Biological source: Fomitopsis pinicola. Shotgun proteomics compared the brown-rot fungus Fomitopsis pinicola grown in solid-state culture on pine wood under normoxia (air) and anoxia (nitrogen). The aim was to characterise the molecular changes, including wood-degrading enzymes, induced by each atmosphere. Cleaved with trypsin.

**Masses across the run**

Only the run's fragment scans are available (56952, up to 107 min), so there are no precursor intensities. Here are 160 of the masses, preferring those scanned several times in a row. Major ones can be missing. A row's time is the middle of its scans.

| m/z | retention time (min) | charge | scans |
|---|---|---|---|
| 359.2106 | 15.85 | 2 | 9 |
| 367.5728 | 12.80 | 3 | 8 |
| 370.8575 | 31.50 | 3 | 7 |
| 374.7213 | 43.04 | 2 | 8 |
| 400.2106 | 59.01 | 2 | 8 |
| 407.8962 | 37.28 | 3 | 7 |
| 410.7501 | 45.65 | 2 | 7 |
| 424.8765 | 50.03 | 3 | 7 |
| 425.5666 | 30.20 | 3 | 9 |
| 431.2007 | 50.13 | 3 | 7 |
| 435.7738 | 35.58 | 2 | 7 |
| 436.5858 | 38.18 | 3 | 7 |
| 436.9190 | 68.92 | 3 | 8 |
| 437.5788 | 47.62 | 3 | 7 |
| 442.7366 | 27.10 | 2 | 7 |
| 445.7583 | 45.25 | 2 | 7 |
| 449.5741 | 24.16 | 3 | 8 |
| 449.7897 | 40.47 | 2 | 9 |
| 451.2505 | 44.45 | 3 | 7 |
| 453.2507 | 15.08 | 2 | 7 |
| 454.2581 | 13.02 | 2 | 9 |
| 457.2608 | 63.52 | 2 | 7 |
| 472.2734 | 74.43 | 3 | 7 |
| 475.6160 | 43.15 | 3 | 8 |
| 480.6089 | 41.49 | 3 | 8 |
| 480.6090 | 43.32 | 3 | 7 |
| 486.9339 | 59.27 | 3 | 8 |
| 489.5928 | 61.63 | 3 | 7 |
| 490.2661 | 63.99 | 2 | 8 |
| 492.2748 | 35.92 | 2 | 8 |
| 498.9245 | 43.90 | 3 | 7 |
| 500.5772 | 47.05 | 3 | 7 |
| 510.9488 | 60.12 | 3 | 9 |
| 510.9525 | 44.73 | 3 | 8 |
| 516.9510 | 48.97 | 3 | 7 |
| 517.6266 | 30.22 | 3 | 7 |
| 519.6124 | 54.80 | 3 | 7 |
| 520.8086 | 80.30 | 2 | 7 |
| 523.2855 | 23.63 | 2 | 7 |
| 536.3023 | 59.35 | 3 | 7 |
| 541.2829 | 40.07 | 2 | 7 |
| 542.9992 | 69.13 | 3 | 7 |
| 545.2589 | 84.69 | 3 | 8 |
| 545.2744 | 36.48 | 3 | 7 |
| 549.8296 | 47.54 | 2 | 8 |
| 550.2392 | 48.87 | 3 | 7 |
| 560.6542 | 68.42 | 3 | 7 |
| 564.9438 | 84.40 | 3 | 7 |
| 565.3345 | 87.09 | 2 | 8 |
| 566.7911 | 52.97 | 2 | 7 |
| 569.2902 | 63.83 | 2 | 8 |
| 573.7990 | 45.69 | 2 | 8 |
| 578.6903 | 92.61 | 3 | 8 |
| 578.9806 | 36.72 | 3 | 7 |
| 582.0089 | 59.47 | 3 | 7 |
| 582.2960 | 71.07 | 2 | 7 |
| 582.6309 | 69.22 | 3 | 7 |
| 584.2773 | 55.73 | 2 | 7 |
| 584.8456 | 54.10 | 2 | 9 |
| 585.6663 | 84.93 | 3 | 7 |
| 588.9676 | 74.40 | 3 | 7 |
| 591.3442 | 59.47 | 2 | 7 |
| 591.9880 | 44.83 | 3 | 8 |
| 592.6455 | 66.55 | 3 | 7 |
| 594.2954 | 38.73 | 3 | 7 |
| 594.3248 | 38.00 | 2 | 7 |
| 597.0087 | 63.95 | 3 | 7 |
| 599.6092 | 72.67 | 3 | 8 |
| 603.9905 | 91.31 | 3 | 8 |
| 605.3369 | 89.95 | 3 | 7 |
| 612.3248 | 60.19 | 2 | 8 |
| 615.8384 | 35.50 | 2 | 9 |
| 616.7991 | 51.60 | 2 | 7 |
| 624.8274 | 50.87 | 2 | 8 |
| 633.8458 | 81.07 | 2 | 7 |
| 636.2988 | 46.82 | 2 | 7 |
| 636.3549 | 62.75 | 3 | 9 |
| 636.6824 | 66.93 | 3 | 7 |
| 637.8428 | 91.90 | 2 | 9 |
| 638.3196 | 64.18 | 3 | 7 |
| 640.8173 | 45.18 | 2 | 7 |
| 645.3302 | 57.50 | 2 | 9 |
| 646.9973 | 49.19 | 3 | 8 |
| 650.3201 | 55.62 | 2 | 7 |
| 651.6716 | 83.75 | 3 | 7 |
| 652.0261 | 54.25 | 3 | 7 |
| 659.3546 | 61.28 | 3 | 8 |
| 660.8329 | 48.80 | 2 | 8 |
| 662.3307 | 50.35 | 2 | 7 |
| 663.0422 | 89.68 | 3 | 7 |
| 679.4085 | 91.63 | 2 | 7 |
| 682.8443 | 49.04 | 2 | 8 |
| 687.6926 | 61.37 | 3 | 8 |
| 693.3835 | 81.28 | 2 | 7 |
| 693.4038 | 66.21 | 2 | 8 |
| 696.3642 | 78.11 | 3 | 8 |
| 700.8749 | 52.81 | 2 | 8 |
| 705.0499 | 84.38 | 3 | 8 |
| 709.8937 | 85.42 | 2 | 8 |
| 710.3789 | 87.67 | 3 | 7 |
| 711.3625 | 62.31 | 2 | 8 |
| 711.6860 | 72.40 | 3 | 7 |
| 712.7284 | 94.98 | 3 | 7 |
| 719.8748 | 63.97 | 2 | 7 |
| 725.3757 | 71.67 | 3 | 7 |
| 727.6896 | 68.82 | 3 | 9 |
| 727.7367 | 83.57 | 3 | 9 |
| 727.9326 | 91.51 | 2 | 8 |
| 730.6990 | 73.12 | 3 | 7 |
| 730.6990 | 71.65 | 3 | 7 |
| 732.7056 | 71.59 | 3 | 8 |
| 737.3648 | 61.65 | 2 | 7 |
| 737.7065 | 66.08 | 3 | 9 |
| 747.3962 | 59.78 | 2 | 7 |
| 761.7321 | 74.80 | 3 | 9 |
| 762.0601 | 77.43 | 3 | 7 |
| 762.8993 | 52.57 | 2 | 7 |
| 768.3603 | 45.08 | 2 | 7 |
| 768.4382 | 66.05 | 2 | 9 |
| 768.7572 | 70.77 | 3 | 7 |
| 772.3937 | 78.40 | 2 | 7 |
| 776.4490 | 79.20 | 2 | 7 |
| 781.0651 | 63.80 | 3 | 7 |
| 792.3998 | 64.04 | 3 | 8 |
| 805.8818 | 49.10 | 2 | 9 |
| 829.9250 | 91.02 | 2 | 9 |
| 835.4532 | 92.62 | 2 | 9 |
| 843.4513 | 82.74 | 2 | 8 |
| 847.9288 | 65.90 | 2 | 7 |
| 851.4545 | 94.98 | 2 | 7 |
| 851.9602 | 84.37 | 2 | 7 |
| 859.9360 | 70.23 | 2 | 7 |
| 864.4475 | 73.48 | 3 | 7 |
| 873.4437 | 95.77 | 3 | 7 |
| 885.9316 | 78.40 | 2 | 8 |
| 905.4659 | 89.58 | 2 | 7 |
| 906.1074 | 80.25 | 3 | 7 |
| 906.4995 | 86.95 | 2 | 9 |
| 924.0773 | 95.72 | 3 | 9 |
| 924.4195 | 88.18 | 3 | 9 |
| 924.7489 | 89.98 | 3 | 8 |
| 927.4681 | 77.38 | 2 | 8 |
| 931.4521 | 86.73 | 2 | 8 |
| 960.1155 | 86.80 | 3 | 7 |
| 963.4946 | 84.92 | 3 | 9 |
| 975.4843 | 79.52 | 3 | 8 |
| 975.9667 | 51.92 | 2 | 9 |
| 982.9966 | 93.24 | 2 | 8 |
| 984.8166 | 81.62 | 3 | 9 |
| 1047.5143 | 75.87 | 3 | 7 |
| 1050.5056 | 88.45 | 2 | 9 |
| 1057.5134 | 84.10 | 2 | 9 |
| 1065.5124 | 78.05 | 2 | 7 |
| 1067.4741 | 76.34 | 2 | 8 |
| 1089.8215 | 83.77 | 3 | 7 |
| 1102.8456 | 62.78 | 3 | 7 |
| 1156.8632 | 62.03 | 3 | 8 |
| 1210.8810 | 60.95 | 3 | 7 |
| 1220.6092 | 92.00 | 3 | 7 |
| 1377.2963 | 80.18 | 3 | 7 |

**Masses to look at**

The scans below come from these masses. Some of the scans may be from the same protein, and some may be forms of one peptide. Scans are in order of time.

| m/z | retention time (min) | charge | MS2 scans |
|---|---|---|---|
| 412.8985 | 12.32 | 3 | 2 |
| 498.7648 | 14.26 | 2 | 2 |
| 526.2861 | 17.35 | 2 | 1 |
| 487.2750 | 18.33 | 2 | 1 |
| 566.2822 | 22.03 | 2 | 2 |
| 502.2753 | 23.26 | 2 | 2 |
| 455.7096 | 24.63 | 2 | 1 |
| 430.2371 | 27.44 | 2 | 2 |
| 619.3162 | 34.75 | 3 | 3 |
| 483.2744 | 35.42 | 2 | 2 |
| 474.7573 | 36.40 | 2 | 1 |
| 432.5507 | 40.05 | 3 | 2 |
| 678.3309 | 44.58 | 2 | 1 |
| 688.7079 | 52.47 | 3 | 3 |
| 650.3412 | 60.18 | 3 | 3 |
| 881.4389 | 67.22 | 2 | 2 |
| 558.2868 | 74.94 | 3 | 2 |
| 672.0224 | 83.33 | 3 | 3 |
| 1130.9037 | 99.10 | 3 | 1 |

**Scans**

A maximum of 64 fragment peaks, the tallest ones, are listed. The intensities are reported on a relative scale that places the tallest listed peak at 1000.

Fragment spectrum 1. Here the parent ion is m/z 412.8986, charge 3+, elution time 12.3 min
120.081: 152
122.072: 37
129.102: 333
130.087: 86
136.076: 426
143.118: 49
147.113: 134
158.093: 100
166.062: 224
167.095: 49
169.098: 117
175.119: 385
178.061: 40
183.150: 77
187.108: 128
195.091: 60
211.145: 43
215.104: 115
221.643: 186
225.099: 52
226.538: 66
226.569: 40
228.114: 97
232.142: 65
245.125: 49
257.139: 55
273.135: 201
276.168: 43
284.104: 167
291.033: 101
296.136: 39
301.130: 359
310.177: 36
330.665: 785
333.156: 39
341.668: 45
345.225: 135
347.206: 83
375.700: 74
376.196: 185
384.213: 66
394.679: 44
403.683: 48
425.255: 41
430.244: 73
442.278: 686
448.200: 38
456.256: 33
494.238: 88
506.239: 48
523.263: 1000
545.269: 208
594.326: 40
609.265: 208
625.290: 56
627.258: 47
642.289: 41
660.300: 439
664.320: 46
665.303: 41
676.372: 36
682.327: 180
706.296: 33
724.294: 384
Labelled peaks: 175.12 -> y(1), 232.14 -> y(2), 345.23 -> y(3), 442.28 -> y(4), 221.64 -> y(4)++, 682.33 -> b(7), 341.67 -> b(7)++, 158.09 -> y(1)-NH3, 425.26 -> y(4)-NH3, 169.10 -> b(2)-NH3, 664.32 -> b(7)-H2O, 665.30 -> b(7)-NH3, 333.16 -> b(7)-NH3++, 296.14 -> int(SHA)
Call: GKSHASNIPLGR
Probability correct: 90%
Next best: n/a
Protein: 2,4-dienoyl-CoA reductase [(3E)-enoyl-CoA-producing] (FOMPIDRAFT_161638, S8DT14, Fomitopsis schrenkii)
Another precursor seems to contribute: VDDM[Oxidation]ATR/2 at m/z 412.18, with 215.10 -> b(2), 276.17 -> y(2), 347.21 -> y(3), 494.24 -> y(4), 609.27 -> y(5), 724.29 -> y(6)

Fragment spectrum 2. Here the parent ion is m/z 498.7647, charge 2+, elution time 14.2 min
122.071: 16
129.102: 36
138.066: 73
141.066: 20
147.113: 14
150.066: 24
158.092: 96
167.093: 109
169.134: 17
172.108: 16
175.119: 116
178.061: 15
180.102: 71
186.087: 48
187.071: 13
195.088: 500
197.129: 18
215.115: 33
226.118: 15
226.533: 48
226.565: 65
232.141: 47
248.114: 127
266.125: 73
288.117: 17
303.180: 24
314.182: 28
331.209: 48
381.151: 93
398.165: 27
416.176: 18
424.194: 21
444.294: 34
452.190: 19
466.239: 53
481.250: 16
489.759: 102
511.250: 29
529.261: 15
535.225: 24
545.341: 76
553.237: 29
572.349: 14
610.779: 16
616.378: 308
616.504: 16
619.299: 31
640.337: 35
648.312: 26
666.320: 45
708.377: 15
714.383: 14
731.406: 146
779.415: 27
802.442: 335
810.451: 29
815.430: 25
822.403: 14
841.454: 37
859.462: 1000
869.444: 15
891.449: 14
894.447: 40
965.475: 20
Labelled peaks: 175.12 -> y(1), 232.14 -> y(2), 331.21 -> y(3), 444.29 -> y(4), 545.34 -> y(5), 616.38 -> y(6), 731.41 -> y(7), 802.44 -> y(8), 859.46 -> y(9), 195.09 -> b(2), 266.13 -> b(3), 381.15 -> b(4), 452.19 -> b(5), 553.24 -> b(6), 666.32 -> b(7), 158.09 -> y(1)-NH3, 215.12 -> y(2)-NH3, 314.18 -> y(3)-NH3, 714.38 -> y(7)-NH3, 841.45 -> y(9)-H2O, 248.11 -> b(3)-H2O, 535.23 -> b(6)-H2O, 648.31 -> b(7)-H2O, 167.09 -> a(2), 424.19 -> a(5), 489.76 -> precursor-H2O++, 187.07 -> int(AD), 288.12 -> int(DAT)
Call: HGADATIVGR
Probability correct: 99%
Next best: n/a
Protein: 2,4-dienoyl-CoA reductase [(3E)-enoyl-CoA-producing] (FOMPIDRAFT_161638, S8DT14, Fomitopsis schrenkii)

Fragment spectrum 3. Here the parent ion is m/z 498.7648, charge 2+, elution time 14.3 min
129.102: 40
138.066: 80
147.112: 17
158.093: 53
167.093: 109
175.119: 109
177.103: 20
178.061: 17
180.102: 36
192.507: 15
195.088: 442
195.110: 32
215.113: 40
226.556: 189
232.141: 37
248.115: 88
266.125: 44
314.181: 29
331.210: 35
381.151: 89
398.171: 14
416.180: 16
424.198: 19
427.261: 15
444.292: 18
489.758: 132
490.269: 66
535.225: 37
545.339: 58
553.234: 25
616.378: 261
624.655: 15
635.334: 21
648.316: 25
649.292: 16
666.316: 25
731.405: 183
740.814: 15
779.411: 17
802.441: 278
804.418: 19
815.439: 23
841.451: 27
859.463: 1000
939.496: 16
The same precursor as scan 2 and at about the same time. The peaks in common include scan 2's y(2), y(3), y(4), y(5), y(6), y(7), y(8) and y(9).
Labelled peaks: 175.12 -> y(1), 232.14 -> y(2), 331.21 -> y(3), 444.29 -> y(4), 545.34 -> y(5), 616.38 -> y(6), 731.41 -> y(7), 802.44 -> y(8), 859.46 -> y(9), 195.09 -> b(2), 266.13 -> b(3), 381.15 -> b(4), 553.23 -> b(6), 666.32 -> b(7), 158.09 -> y(1)-NH3, 215.11 -> y(2)-NH3, 314.18 -> y(3)-NH3, 841.45 -> y(9)-H2O, 248.12 -> b(3)-H2O, 535.23 -> b(6)-H2O, 648.32 -> b(7)-H2O, 167.09 -> a(2), 489.76 -> precursor-H2O++
Call: HGADATIVGR
Probability correct: 99%
Next best: n/a
Protein: 2,4-dienoyl-CoA reductase [(3E)-enoyl-CoA-producing] (FOMPIDRAFT_161638, S8DT14, Fomitopsis schrenkii)

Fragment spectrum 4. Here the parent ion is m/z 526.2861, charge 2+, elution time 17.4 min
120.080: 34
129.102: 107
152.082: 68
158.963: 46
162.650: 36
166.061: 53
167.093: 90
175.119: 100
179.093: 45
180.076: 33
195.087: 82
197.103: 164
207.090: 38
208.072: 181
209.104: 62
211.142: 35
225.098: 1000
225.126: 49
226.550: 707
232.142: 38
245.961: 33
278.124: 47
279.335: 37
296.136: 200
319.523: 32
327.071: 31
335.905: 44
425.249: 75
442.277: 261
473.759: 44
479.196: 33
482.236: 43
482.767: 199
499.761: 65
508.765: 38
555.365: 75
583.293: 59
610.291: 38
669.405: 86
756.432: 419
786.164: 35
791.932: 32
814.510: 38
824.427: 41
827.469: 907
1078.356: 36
Compared with scan 1, the neutral mass is about 185.12 Da lighter. Shared peaks include that scan's y(1), y(2) and y(4).
Labelled peaks: 175.12 -> y(1), 232.14 -> y(2), 442.28 -> y(4), 555.37 -> y(5), 669.41 -> y(6), 756.43 -> y(7), 827.47 -> y(8), 482.77 -> y(9)++, 225.10 -> b(2), 296.14 -> b(3), 610.29 -> b(6), 425.25 -> y(4)-NH3, 473.76 -> y(9)-H2O++, 207.09 -> b(2)-H2O, 278.12 -> b(3)-H2O, 479.20 -> b(5)-H2O, 197.10 -> a(2), 209.10 -> int(HA), 211.14 -> int(IP)
Call: SHASNIPLGR
Probability correct: 99%
Next best: n/a
Protein: 2,4-dienoyl-CoA reductase [(3E)-enoyl-CoA-producing] (FOMPIDRAFT_161638, S8DT14, Fomitopsis schrenkii)

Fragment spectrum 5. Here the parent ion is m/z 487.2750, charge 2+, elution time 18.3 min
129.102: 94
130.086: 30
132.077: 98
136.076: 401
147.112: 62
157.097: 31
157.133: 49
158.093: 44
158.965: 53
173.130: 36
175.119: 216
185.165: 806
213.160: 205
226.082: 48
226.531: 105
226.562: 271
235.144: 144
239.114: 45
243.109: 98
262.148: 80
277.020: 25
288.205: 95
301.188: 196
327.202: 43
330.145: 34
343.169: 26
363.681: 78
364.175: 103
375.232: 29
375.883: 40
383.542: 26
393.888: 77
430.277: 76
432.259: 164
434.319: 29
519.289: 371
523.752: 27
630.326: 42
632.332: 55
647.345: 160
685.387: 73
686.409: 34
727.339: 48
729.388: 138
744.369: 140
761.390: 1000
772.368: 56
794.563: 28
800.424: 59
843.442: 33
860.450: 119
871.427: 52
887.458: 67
Labelled peaks: 175.12 -> y(1), 262.15 -> y(2), 375.23 -> y(3), 432.26 -> y(4), 519.29 -> y(5), 647.35 -> y(6), 761.39 -> y(7), 860.45 -> y(8), 213.16 -> b(2), 327.20 -> b(3), 158.09 -> y(1)-NH3, 630.33 -> y(6)-NH3, 744.37 -> y(7)-NH3, 843.44 -> y(8)-NH3, 185.17 -> a(2), 243.11 -> int(NQ)
Call: LVNQSGLSR
Probability correct: 99%
Next best: n/a
Protein: NADP-dependent oxidoreductase domain-containing protein (FOMPIDRAFT_1054845, S8EYW1, Fomitopsis schrenkii)

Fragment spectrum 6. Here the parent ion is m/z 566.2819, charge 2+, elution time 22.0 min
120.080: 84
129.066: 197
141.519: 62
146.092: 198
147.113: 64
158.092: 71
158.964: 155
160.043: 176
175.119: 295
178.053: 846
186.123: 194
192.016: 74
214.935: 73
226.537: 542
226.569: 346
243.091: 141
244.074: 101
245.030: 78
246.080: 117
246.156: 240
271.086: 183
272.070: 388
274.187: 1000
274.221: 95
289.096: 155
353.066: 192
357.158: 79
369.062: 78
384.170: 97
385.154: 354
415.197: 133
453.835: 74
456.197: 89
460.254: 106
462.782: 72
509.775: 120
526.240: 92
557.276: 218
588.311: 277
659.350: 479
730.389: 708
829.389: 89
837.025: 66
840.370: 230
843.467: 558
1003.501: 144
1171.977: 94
Labelled peaks: 175.12 -> y(1), 274.19 -> y(2), 460.25 -> y(4), 588.31 -> y(5), 659.35 -> y(6), 730.39 -> y(7), 843.47 -> y(8), 1003.50 -> y(9), 289.10 -> b(2), 158.09 -> y(1)-NH3, 271.09 -> b(2)-H2O, 272.07 -> b(2)-NH3, 384.17 -> b(3)-H2O, 385.15 -> b(3)-NH3, 456.20 -> b(4)-NH3, 526.24 -> b(5)-H2O, 840.37 -> b(8)-H2O, 557.28 -> precursor-H2O++
Call: QC[Carbamidomethyl]LAAQADVR
Probability correct: 99%
Next best: n/a
Protein: 2,4-dienoyl-CoA reductase [(3E)-enoyl-CoA-producing] (FOMPIDRAFT_161638, S8DT14, Fomitopsis schrenkii)

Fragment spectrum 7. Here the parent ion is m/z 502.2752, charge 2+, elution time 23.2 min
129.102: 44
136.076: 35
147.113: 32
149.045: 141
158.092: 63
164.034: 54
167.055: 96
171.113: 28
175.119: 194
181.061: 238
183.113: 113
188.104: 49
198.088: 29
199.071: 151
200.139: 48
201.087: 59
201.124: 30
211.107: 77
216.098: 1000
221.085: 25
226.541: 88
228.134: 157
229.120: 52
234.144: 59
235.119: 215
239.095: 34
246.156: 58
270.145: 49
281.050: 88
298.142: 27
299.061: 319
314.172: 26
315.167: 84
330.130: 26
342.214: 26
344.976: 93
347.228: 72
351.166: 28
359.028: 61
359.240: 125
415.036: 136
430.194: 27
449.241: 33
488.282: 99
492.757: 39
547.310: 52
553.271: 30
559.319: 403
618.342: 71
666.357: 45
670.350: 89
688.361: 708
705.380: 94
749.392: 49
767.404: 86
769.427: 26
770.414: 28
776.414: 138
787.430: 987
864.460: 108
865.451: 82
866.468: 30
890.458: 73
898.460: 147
Labelled peaks: 147.11 -> y(1), 234.14 -> y(2), 347.23 -> y(3), 547.31 -> y(5), 618.34 -> y(6), 705.38 -> y(7), 776.41 -> y(8), 890.46 -> y(9), 228.13 -> b(2), 770.41 -> b(8), 129.10 -> y(1)-H2O, 688.36 -> y(7)-NH3, 211.11 -> b(2)-NH3, 200.14 -> a(2), 314.17 -> int(AEL)
Call: LNASAAELSK
Probability correct: 99%
Next best: n/a
Protein: 2,4-dienoyl-CoA reductase [(3E)-enoyl-CoA-producing] (FOMPIDRAFT_161638, S8DT14, Fomitopsis schrenkii)
Another precursor seems to contribute: SQVEAELAR/2 at m/z 501.76, with 175.12 -> y(1), 216.10 -> b(2), 246.16 -> y(2), 315.17 -> b(3), 359.24 -> y(3), 488.28 -> y(4), 559.32 -> y(5), 787.43 -> y(7)

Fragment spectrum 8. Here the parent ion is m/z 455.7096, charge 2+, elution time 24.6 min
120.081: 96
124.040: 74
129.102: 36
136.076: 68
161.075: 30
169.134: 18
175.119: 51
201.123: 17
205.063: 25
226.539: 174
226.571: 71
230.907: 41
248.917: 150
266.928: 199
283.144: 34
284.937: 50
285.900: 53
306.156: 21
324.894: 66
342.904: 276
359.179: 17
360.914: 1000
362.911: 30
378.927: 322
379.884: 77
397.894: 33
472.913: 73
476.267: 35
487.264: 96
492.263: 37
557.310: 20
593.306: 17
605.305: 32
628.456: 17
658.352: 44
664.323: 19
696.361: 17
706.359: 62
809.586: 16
Labelled peaks: 175.12 -> y(1), 306.16 -> y(2), 476.27 -> y(4), 605.31 -> y(5), 706.36 -> y(6), 205.06 -> b(2)
Call: GM[Oxidation]TEAVMR
Probability correct: 90%
Next best: n/a
Protein: 2,4-dienoyl-CoA reductase [(3E)-enoyl-CoA-producing] (FOMPIDRAFT_161638, S8DT14, Fomitopsis schrenkii)

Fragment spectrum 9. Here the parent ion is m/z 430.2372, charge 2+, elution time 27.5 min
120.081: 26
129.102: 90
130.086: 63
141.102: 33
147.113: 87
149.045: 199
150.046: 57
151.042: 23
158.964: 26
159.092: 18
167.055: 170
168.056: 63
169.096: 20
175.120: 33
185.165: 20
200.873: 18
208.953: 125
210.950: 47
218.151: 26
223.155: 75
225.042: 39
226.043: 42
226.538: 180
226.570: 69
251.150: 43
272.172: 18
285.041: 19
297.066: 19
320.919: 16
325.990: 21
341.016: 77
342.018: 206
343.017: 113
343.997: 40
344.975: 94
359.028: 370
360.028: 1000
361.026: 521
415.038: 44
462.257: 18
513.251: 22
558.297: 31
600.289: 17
Labelled peaks: 147.11 -> y(1), 462.26 -> y(4), 251.15 -> b(2), 513.25 -> b(4), 600.29 -> b(5), 129.10 -> y(1)-H2O, 130.09 -> y(1)-NH3, 223.16 -> a(2), 120.08 -> immonium F
Call: HIFDSIK
Probability correct: 90%
Next best: n/a
Protein: NADP-dependent oxidoreductase domain-containing protein (FOMPIDRAFT_1054845, S8EYW1, Fomitopsis schrenkii)

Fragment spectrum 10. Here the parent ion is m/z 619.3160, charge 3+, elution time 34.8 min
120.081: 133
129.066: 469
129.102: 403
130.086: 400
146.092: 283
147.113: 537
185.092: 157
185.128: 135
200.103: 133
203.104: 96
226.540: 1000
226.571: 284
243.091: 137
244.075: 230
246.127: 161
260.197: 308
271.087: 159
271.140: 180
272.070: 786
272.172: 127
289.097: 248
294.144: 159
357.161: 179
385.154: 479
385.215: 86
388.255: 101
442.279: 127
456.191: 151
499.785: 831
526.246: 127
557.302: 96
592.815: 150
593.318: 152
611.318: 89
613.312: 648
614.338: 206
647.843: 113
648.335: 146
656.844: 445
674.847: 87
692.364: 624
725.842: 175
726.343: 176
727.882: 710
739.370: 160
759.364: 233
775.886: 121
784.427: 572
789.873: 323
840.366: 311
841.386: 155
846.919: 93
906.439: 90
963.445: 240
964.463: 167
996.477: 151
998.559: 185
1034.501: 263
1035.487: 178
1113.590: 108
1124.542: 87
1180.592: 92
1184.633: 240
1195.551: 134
Against scan 6, this peptide measures about 724.38 Da heavier. The peaks in common include that scan's b(2). Moved by the same mass: that scan's y(2) to 998.56 (y(8) here), y(4) to 1184.63 (y(10) here).
Labelled peaks: 147.11 -> y(1), 260.20 -> y(2), 388.26 -> y(3), 998.56 -> y(8), 499.79 -> y(8)++, 1113.59 -> y(9), 557.30 -> y(9)++, 1184.63 -> y(10), 592.82 -> y(10)++, 656.84 -> y(11)++, 692.36 -> y(12)++, 727.88 -> y(13)++, 784.43 -> y(14)++, 289.10 -> b(2), 129.10 -> y(1)-H2O, 130.09 -> y(1)-NH3, 647.84 -> y(11)-H2O++, 648.34 -> y(11)-NH3++, 271.09 -> b(2)-H2O, 272.07 -> b(2)-NH3, 385.15 -> b(3)-NH3, 456.19 -> b(4)-NH3, 526.25 -> b(5)-H2O, 840.37 -> b(8)-H2O, 725.84 -> b(13)-H2O++, 789.87 -> b(14)-H2O++, 613.31 -> precursor-H2O+++, 185.13 -> int(LA), 200.10 -> int(AQ), 271.14 -> int(AAQ), 593.32 -> y(10)++ M+1, 726.34 -> b(13)-H2O++ M+1
Call: QC[Carbamidomethyl]LAAQADVREPEQLK
Probability correct: 99%
Next best: n/a
Protein: 2,4-dienoyl-CoA reductase [(3E)-enoyl-CoA-producing] (FOMPIDRAFT_161638, S8DT14, Fomitopsis schrenkii)

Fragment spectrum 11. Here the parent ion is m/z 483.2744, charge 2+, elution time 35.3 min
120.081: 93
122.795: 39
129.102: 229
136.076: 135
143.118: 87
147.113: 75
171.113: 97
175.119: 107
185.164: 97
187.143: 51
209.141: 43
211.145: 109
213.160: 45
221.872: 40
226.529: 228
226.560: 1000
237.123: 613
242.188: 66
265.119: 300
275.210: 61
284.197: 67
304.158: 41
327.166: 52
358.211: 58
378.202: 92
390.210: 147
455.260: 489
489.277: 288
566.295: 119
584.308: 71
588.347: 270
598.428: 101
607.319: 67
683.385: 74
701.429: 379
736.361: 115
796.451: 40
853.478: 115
Labelled peaks: 175.12 -> y(1), 390.21 -> y(4), 489.28 -> y(5), 588.35 -> y(6), 701.43 -> y(7), 265.12 -> b(2), 378.20 -> b(3), 237.12 -> a(2), 136.08 -> immonium Y
Call: TYLVVGASR
Probability correct: 99%
Next best: n/a
Protein: NAD-binding protein (FOMPIDRAFT_129975, S8DQK9, Fomitopsis schrenkii)
Another precursor seems to contribute: LGLVEPPNK/2 at m/z 483.78, with 147.11 -> y(1), 171.11 -> b(2), 284.20 -> b(3), 358.21 -> y(3), 455.26 -> y(4), 584.31 -> y(5), 853.48 -> y(8)

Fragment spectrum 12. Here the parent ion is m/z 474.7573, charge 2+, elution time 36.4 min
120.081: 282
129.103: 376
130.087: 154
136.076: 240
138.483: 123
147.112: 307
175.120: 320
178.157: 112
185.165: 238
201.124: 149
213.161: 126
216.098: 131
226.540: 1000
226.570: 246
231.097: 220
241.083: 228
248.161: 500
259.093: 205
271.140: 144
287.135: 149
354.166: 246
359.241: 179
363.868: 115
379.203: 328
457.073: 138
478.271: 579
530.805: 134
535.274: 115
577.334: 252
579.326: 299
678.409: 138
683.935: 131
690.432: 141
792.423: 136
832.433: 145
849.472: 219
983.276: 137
Labelled peaks: 147.11 -> y(1), 248.16 -> y(2), 379.20 -> y(3), 478.27 -> y(4), 577.33 -> y(5), 690.43 -> y(6), 259.09 -> b(2), 129.10 -> y(1)-H2O, 130.09 -> y(1)-NH3, 241.08 -> b(2)-H2O, 354.17 -> b(3)-H2O, 231.10 -> a(2)
Call: EELVVMTK
Probability correct: 75%
Next best: EEIVVMTK, 25%
The sequence fits with Ile and with Leu.
Protein: NADP-dependent oxidoreductase domain-containing protein (FOMPIDRAFT_1054845, S8EYW1, Fomitopsis schrenkii)

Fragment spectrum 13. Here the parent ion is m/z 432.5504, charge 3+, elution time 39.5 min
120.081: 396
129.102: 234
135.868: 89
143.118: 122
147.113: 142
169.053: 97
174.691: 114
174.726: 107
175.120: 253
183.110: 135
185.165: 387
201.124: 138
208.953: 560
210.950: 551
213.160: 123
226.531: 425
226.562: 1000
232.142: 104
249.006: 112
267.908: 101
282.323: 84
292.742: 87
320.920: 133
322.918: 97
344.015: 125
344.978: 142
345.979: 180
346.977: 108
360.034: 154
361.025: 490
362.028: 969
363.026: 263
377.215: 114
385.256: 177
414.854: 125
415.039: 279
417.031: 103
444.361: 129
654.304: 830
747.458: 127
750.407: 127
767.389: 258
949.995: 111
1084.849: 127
Labelled peaks: -
Call: not identified

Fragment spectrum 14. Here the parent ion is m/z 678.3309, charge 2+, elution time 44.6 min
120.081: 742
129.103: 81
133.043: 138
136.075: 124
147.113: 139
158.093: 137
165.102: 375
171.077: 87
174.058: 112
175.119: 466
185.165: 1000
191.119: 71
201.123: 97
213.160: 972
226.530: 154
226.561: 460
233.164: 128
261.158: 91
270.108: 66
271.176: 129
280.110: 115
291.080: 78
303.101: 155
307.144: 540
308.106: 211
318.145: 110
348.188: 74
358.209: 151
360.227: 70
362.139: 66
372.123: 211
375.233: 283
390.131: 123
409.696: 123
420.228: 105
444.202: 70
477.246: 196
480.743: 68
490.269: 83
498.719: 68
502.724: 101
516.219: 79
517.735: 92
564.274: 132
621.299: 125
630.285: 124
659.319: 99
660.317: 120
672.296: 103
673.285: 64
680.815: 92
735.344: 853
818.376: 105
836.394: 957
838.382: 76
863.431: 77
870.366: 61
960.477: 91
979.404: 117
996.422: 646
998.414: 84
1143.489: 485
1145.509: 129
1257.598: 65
Labelled peaks: 147.11 -> y(1), 307.14 -> y(2), 420.23 -> y(3), 477.25 -> y(4), 564.27 -> y(5), 836.39 -> y(9), 996.42 -> y(10), 498.72 -> y(10)++, 1143.49 -> y(11), 213.16 -> b(2), 360.23 -> b(3), 621.30 -> b(5), 735.34 -> b(7), 129.10 -> y(1)-H2O, 818.38 -> y(9)-H2O, 409.70 -> y(9)-H2O++, 979.40 -> y(10)-NH3, 660.32 -> b(6)-H2O, 185.17 -> a(2), 233.16 -> int(LF-CO), 261.16 -> int(LF), 280.11 -> int(FC[Carbamidomethyl]-CO), 308.11 -> int(FC[Carbamidomethyl]), 120.08 -> immonium F, 133.04 -> immonium C(cam)
Call: VLFC[Carbamidomethyl]TGGGSGIC[Carbamidomethyl]K
Probability correct: 90%
Next best: n/a
Protein: 2,4-dienoyl-CoA reductase [(3E)-enoyl-CoA-producing] (FOMPIDRAFT_161638, S8DT14, Fomitopsis schrenkii)

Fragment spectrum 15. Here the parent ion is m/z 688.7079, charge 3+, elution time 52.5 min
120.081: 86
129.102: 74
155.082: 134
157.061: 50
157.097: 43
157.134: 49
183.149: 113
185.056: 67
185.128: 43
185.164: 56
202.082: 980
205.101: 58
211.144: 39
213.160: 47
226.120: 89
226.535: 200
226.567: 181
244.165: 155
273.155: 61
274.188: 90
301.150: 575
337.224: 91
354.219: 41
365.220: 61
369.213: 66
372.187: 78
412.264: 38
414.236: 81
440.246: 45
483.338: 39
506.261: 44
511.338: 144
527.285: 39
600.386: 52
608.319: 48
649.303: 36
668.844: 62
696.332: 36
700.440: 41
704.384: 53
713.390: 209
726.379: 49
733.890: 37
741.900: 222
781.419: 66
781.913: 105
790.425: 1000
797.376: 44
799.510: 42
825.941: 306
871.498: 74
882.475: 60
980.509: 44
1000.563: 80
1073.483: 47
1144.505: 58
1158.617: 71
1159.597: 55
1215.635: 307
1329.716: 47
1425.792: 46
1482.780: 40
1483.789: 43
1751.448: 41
Labelled peaks: 244.17 -> y(2), 600.39 -> y(5), 871.50 -> y(8), 1158.62 -> y(11), 1215.64 -> y(12), 608.32 -> y(12)++, 713.39 -> y(14)++, 1482.78 -> y(15), 741.90 -> y(15)++, 790.43 -> y(16)++, 825.94 -> y(17)++, 882.48 -> y(18)++, 202.08 -> b(2), 301.15 -> b(3), 414.24 -> b(4), 129.10 -> y(1)-H2O, 157.10 -> y(3)-H2O++, 704.38 -> y(14)-H2O++, 781.42 -> y(16)-H2O++, 781.91 -> y(16)-NH3++, 185.06 -> b(2)-NH3, 273.16 -> a(3), 155.08 -> int(PG), 157.13 -> int(IA-CO), 183.15 -> int(PI-CO), 185.13 -> int(IA), 185.16 -> int(VI-CO), 211.14 -> int(PI), 213.16 -> int(VI), 226.12 -> int(APG), 365.22 -> int(PGPI), 1483.79 -> y(15) M+1
Call: SNVIAPGPIGGTEGVDRLSPK
Probability correct: 99%
Next best: n/a
Protein: 2,4-dienoyl-CoA reductase [(3E)-enoyl-CoA-producing] (FOMPIDRAFT_161638, S8DT14, Fomitopsis schrenkii)

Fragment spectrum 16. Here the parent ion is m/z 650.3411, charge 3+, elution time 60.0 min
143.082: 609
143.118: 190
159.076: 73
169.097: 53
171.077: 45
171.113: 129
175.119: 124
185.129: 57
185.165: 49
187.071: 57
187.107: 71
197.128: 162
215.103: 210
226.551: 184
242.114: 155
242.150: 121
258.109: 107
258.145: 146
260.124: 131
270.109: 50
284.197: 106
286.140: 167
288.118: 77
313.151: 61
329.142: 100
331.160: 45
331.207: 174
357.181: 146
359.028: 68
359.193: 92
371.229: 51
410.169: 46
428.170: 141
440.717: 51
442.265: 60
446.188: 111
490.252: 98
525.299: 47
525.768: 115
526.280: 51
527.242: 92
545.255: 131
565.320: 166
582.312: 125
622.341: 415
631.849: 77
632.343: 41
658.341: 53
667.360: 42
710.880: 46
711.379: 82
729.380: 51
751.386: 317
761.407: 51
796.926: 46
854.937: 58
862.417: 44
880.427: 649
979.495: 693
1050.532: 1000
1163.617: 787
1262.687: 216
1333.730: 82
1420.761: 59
Labelled peaks: 175.12 -> y(1), 331.21 -> y(3), 565.32 -> y(5), 622.34 -> y(6), 751.39 -> y(7), 880.43 -> y(8), 440.72 -> y(8)++, 979.50 -> y(9), 490.25 -> y(9)++, 1050.53 -> y(10), 525.77 -> y(10)++, 1163.62 -> y(11), 582.31 -> y(11)++, 1262.69 -> y(12), 631.85 -> y(12)++, 1333.73 -> y(13), 667.36 -> y(13)++, 1420.76 -> y(14), 710.88 -> y(14)++, 761.41 -> y(15)++, 796.93 -> y(16)++, 143.08 -> b(2), 242.15 -> b(3), 357.18 -> b(4), 862.42 -> y(8)-H2O, 143.12 -> int(AV-CO), 159.08 -> int(SA), 171.11 -> int(AV), 185.13 -> int(LA), 187.07 -> int(DA), 187.11 -> int(VD-CO), 215.10 -> int(VD), 242.11 -> int(ATS-H2O), 258.15 -> int(SAV), 260.12 -> int(ATS), 270.11 -> int(DAT-H2O), 284.20 -> int(AVL), 286.14 -> int(AVD), 288.12 -> int(DAT), 331.16 -> int(ATSA), 359.19 -> int(TSAV), 371.23 -> int(SAVL)
Call: AAVDATSAVLAVEEGPHGVR
Probability correct: 99%
Next best: n/a
Protein: 2,4-dienoyl-CoA reductase [(3E)-enoyl-CoA-producing] (FOMPIDRAFT_161638, S8DT14, Fomitopsis schrenkii)

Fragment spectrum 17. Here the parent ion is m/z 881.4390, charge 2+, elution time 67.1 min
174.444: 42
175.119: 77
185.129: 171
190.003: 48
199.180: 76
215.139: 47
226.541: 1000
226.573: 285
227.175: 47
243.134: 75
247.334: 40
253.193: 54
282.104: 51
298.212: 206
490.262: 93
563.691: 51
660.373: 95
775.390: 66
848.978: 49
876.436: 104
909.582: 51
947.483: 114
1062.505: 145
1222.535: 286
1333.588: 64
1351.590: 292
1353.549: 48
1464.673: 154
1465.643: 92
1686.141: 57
Labelled peaks: 175.12 -> y(1), 490.26 -> y(4), 660.37 -> y(6), 775.39 -> y(7), 876.44 -> y(8), 947.48 -> y(9), 1062.51 -> y(10), 1222.54 -> y(11), 1351.59 -> y(12), 1464.67 -> y(13), 185.13 -> b(2), 298.21 -> b(3), 1333.59 -> y(12)-H2O, 199.18 -> int(IL-CO), 215.14 -> int(LE-CO), 227.18 -> int(IL), 243.13 -> int(LE)
Call: LAILEC[Carbamidomethyl]DATDAVSVER
Probability correct: 99%
Next best: n/a
Protein: NAD-binding protein (FOMPIDRAFT_129975, S8DQK9, Fomitopsis schrenkii)

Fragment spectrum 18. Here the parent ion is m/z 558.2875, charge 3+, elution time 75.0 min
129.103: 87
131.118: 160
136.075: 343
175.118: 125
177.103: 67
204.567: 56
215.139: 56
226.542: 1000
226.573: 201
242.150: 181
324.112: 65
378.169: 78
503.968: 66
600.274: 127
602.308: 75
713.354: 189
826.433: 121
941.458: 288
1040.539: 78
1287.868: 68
Labelled peaks: 175.12 -> y(1), 600.27 -> y(4), 713.35 -> y(5), 826.43 -> y(6), 941.46 -> y(7), 1040.54 -> y(8), 602.31 -> y(9)++, 242.15 -> b(2), 378.17 -> int(DYV), 136.08 -> immonium Y
Call: LQLDYVDLLQC[Carbamidomethyl]HR
Probability correct: 99%
Next best: n/a
Protein: NADP-dependent oxidoreductase domain-containing protein (FOMPIDRAFT_1054845, S8EYW1, Fomitopsis schrenkii)

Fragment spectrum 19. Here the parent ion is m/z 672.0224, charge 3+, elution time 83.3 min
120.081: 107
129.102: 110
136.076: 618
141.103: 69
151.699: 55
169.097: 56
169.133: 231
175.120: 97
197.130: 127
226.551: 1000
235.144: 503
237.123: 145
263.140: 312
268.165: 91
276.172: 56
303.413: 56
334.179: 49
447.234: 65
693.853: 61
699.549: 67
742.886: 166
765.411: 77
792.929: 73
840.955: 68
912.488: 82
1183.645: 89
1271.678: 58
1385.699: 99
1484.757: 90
Labelled peaks: 765.41 -> y(6), 912.49 -> y(7), 1183.65 -> y(10), 1385.70 -> y(12), 1484.76 -> y(13), 742.89 -> y(13)++, 840.96 -> y(15)++, 263.14 -> b(2), 334.18 -> b(3), 129.10 -> y(1)-H2O, 276.17 -> y(2)-H2O, 235.14 -> a(2), 141.10 -> int(AP-CO), 169.10 -> int(AP), 169.13 -> int(PV-CO), 197.13 -> int(PV), 268.17 -> int(VAP), 120.08 -> immonium F, 136.08 -> immonium Y
Call: YVAPVVDSSAIFKDDIFK
Probability correct: 90%
Next best: n/a
Protein: 2,4-dienoyl-CoA reductase [(3E)-enoyl-CoA-producing] (FOMPIDRAFT_161638, S8DT14, Fomitopsis schrenkii)

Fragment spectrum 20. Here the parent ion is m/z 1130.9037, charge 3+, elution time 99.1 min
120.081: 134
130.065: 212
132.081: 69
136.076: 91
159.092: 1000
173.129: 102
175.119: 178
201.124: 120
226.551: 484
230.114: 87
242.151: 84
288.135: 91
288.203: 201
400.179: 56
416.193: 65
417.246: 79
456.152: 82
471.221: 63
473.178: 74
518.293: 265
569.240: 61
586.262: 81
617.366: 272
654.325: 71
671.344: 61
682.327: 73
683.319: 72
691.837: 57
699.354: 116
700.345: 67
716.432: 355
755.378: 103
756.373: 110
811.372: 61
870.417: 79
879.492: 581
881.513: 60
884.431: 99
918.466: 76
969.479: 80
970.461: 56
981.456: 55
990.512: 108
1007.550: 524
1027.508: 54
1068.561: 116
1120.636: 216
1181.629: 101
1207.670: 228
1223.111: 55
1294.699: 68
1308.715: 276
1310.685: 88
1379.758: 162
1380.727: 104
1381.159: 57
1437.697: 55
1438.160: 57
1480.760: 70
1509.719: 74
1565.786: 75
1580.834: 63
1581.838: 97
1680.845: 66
Labelled peaks: 175.12 -> y(1), 288.20 -> y(2), 755.38 -> y(7), 870.42 -> y(8), 969.48 -> y(9), 1068.56 -> y(10), 1181.63 -> y(11), 1294.70 -> y(12), 1580.83 -> y(15), 400.18 -> b(4), 471.22 -> b(5), 671.34 -> b(7), 201.12 -> a(2), 230.11 -> int(AAS), 416.19 -> int(AASW), 120.08 -> immonium F, 136.08 -> immonium Y, 159.09 -> immonium W, 1581.84 -> y(15) M+1
Call: DIGNATVYLFSDAASWVTGQIIVVDGGSEHLR
Probability correct: 90%
Next best: n/a
Protein: 2,4-dienoyl-CoA reductase [(3E)-enoyl-CoA-producing] (FOMPIDRAFT_161638, S8DT14, Fomitopsis schrenkii)

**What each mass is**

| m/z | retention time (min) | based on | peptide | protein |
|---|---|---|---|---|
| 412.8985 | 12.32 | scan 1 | GKSHASNIPLGR | 2,4-dienoyl-CoA reductase [(3E)-enoyl-CoA-producing] (S8DT14) |
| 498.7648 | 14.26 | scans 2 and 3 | HGADATIVGR | 2,4-dienoyl-CoA reductase [(3E)-enoyl-CoA-producing] (S8DT14) |
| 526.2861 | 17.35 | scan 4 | SHASNIPLGR | 2,4-dienoyl-CoA reductase [(3E)-enoyl-CoA-producing] (S8DT14) |
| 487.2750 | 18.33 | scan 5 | LVNQSGLSR | NADP-dependent oxidoreductase domain-containing protein (S8EYW1) |
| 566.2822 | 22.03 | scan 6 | QC[Carbamidomethyl]LAAQADVR | 2,4-dienoyl-CoA reductase [(3E)-enoyl-CoA-producing] (S8DT14) |
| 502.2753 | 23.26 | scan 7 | LNASAAELSK | 2,4-dienoyl-CoA reductase [(3E)-enoyl-CoA-producing] (S8DT14) |
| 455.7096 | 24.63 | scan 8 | GM[Oxidation]TEAVMR | 2,4-dienoyl-CoA reductase [(3E)-enoyl-CoA-producing] (S8DT14) |
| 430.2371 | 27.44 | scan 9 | HIFDSIK | NADP-dependent oxidoreductase domain-containing protein (S8EYW1) |
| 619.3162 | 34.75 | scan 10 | QC[Carbamidomethyl]LAAQADVREPEQLK | 2,4-dienoyl-CoA reductase [(3E)-enoyl-CoA-producing] (S8DT14) |
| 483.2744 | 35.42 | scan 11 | TYLVVGASR | NAD-binding protein (S8DQK9) |
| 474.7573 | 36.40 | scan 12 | EELVVMTK (I or L uncertain) | NADP-dependent oxidoreductase domain-containing protein (S8EYW1) |
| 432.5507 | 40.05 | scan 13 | unknown | - |
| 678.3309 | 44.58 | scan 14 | VLFC[Carbamidomethyl]TGGGSGIC[Carbamidomethyl]K | 2,4-dienoyl-CoA reductase [(3E)-enoyl-CoA-producing] (S8DT14) |
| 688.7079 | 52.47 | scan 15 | SNVIAPGPIGGTEGVDRLSPK | 2,4-dienoyl-CoA reductase [(3E)-enoyl-CoA-producing] (S8DT14) |
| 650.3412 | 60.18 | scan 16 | AAVDATSAVLAVEEGPHGVR | 2,4-dienoyl-CoA reductase [(3E)-enoyl-CoA-producing] (S8DT14) |
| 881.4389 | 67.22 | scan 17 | LAILEC[Carbamidomethyl]DATDAVSVER | NAD-binding protein (S8DQK9) |
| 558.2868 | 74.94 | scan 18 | LQLDYVDLLQC[Carbamidomethyl]HR | NADP-dependent oxidoreductase domain-containing protein (S8EYW1) |
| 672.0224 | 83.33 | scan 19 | YVAPVVDSSAIFKDDIFK | 2,4-dienoyl-CoA reductase [(3E)-enoyl-CoA-producing] (S8DT14) |
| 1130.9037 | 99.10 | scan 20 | DIGNATVYLFSDAASWVTGQIIVVDGGSEHLR | 2,4-dienoyl-CoA reductase [(3E)-enoyl-CoA-producing] (S8DT14) |

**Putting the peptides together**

- Scans 1, 2, 3, 4, 6, 7, 8, 10, 14, 15, 16, 19 and 20: 12 peptides of 2,4-dienoyl-CoA reductase [(3E)-enoyl-CoA-producing] (FOMPIDRAFT_161638, S8DT14, Fomitopsis schrenkii). These scans cover residues 6-23, 26-56, 61-70, 75-90, 178-230 and 236-267 of its 291 residues.
- Scans 5, 9, 12 and 18: 4 peptides of NADP-dependent oxidoreductase domain-containing protein (FOMPIDRAFT_1054845, S8EYW1, Fomitopsis schrenkii). These scans cover residues 88-95, 120-128, 130-136 and 142-154 of its 347 residues.
- Scans 11 and 17: 2 peptides of NAD-binding protein (FOMPIDRAFT_129975, S8DQK9, Fomitopsis schrenkii). These scans cover residues 3-11 and 53-68 of its 259 residues.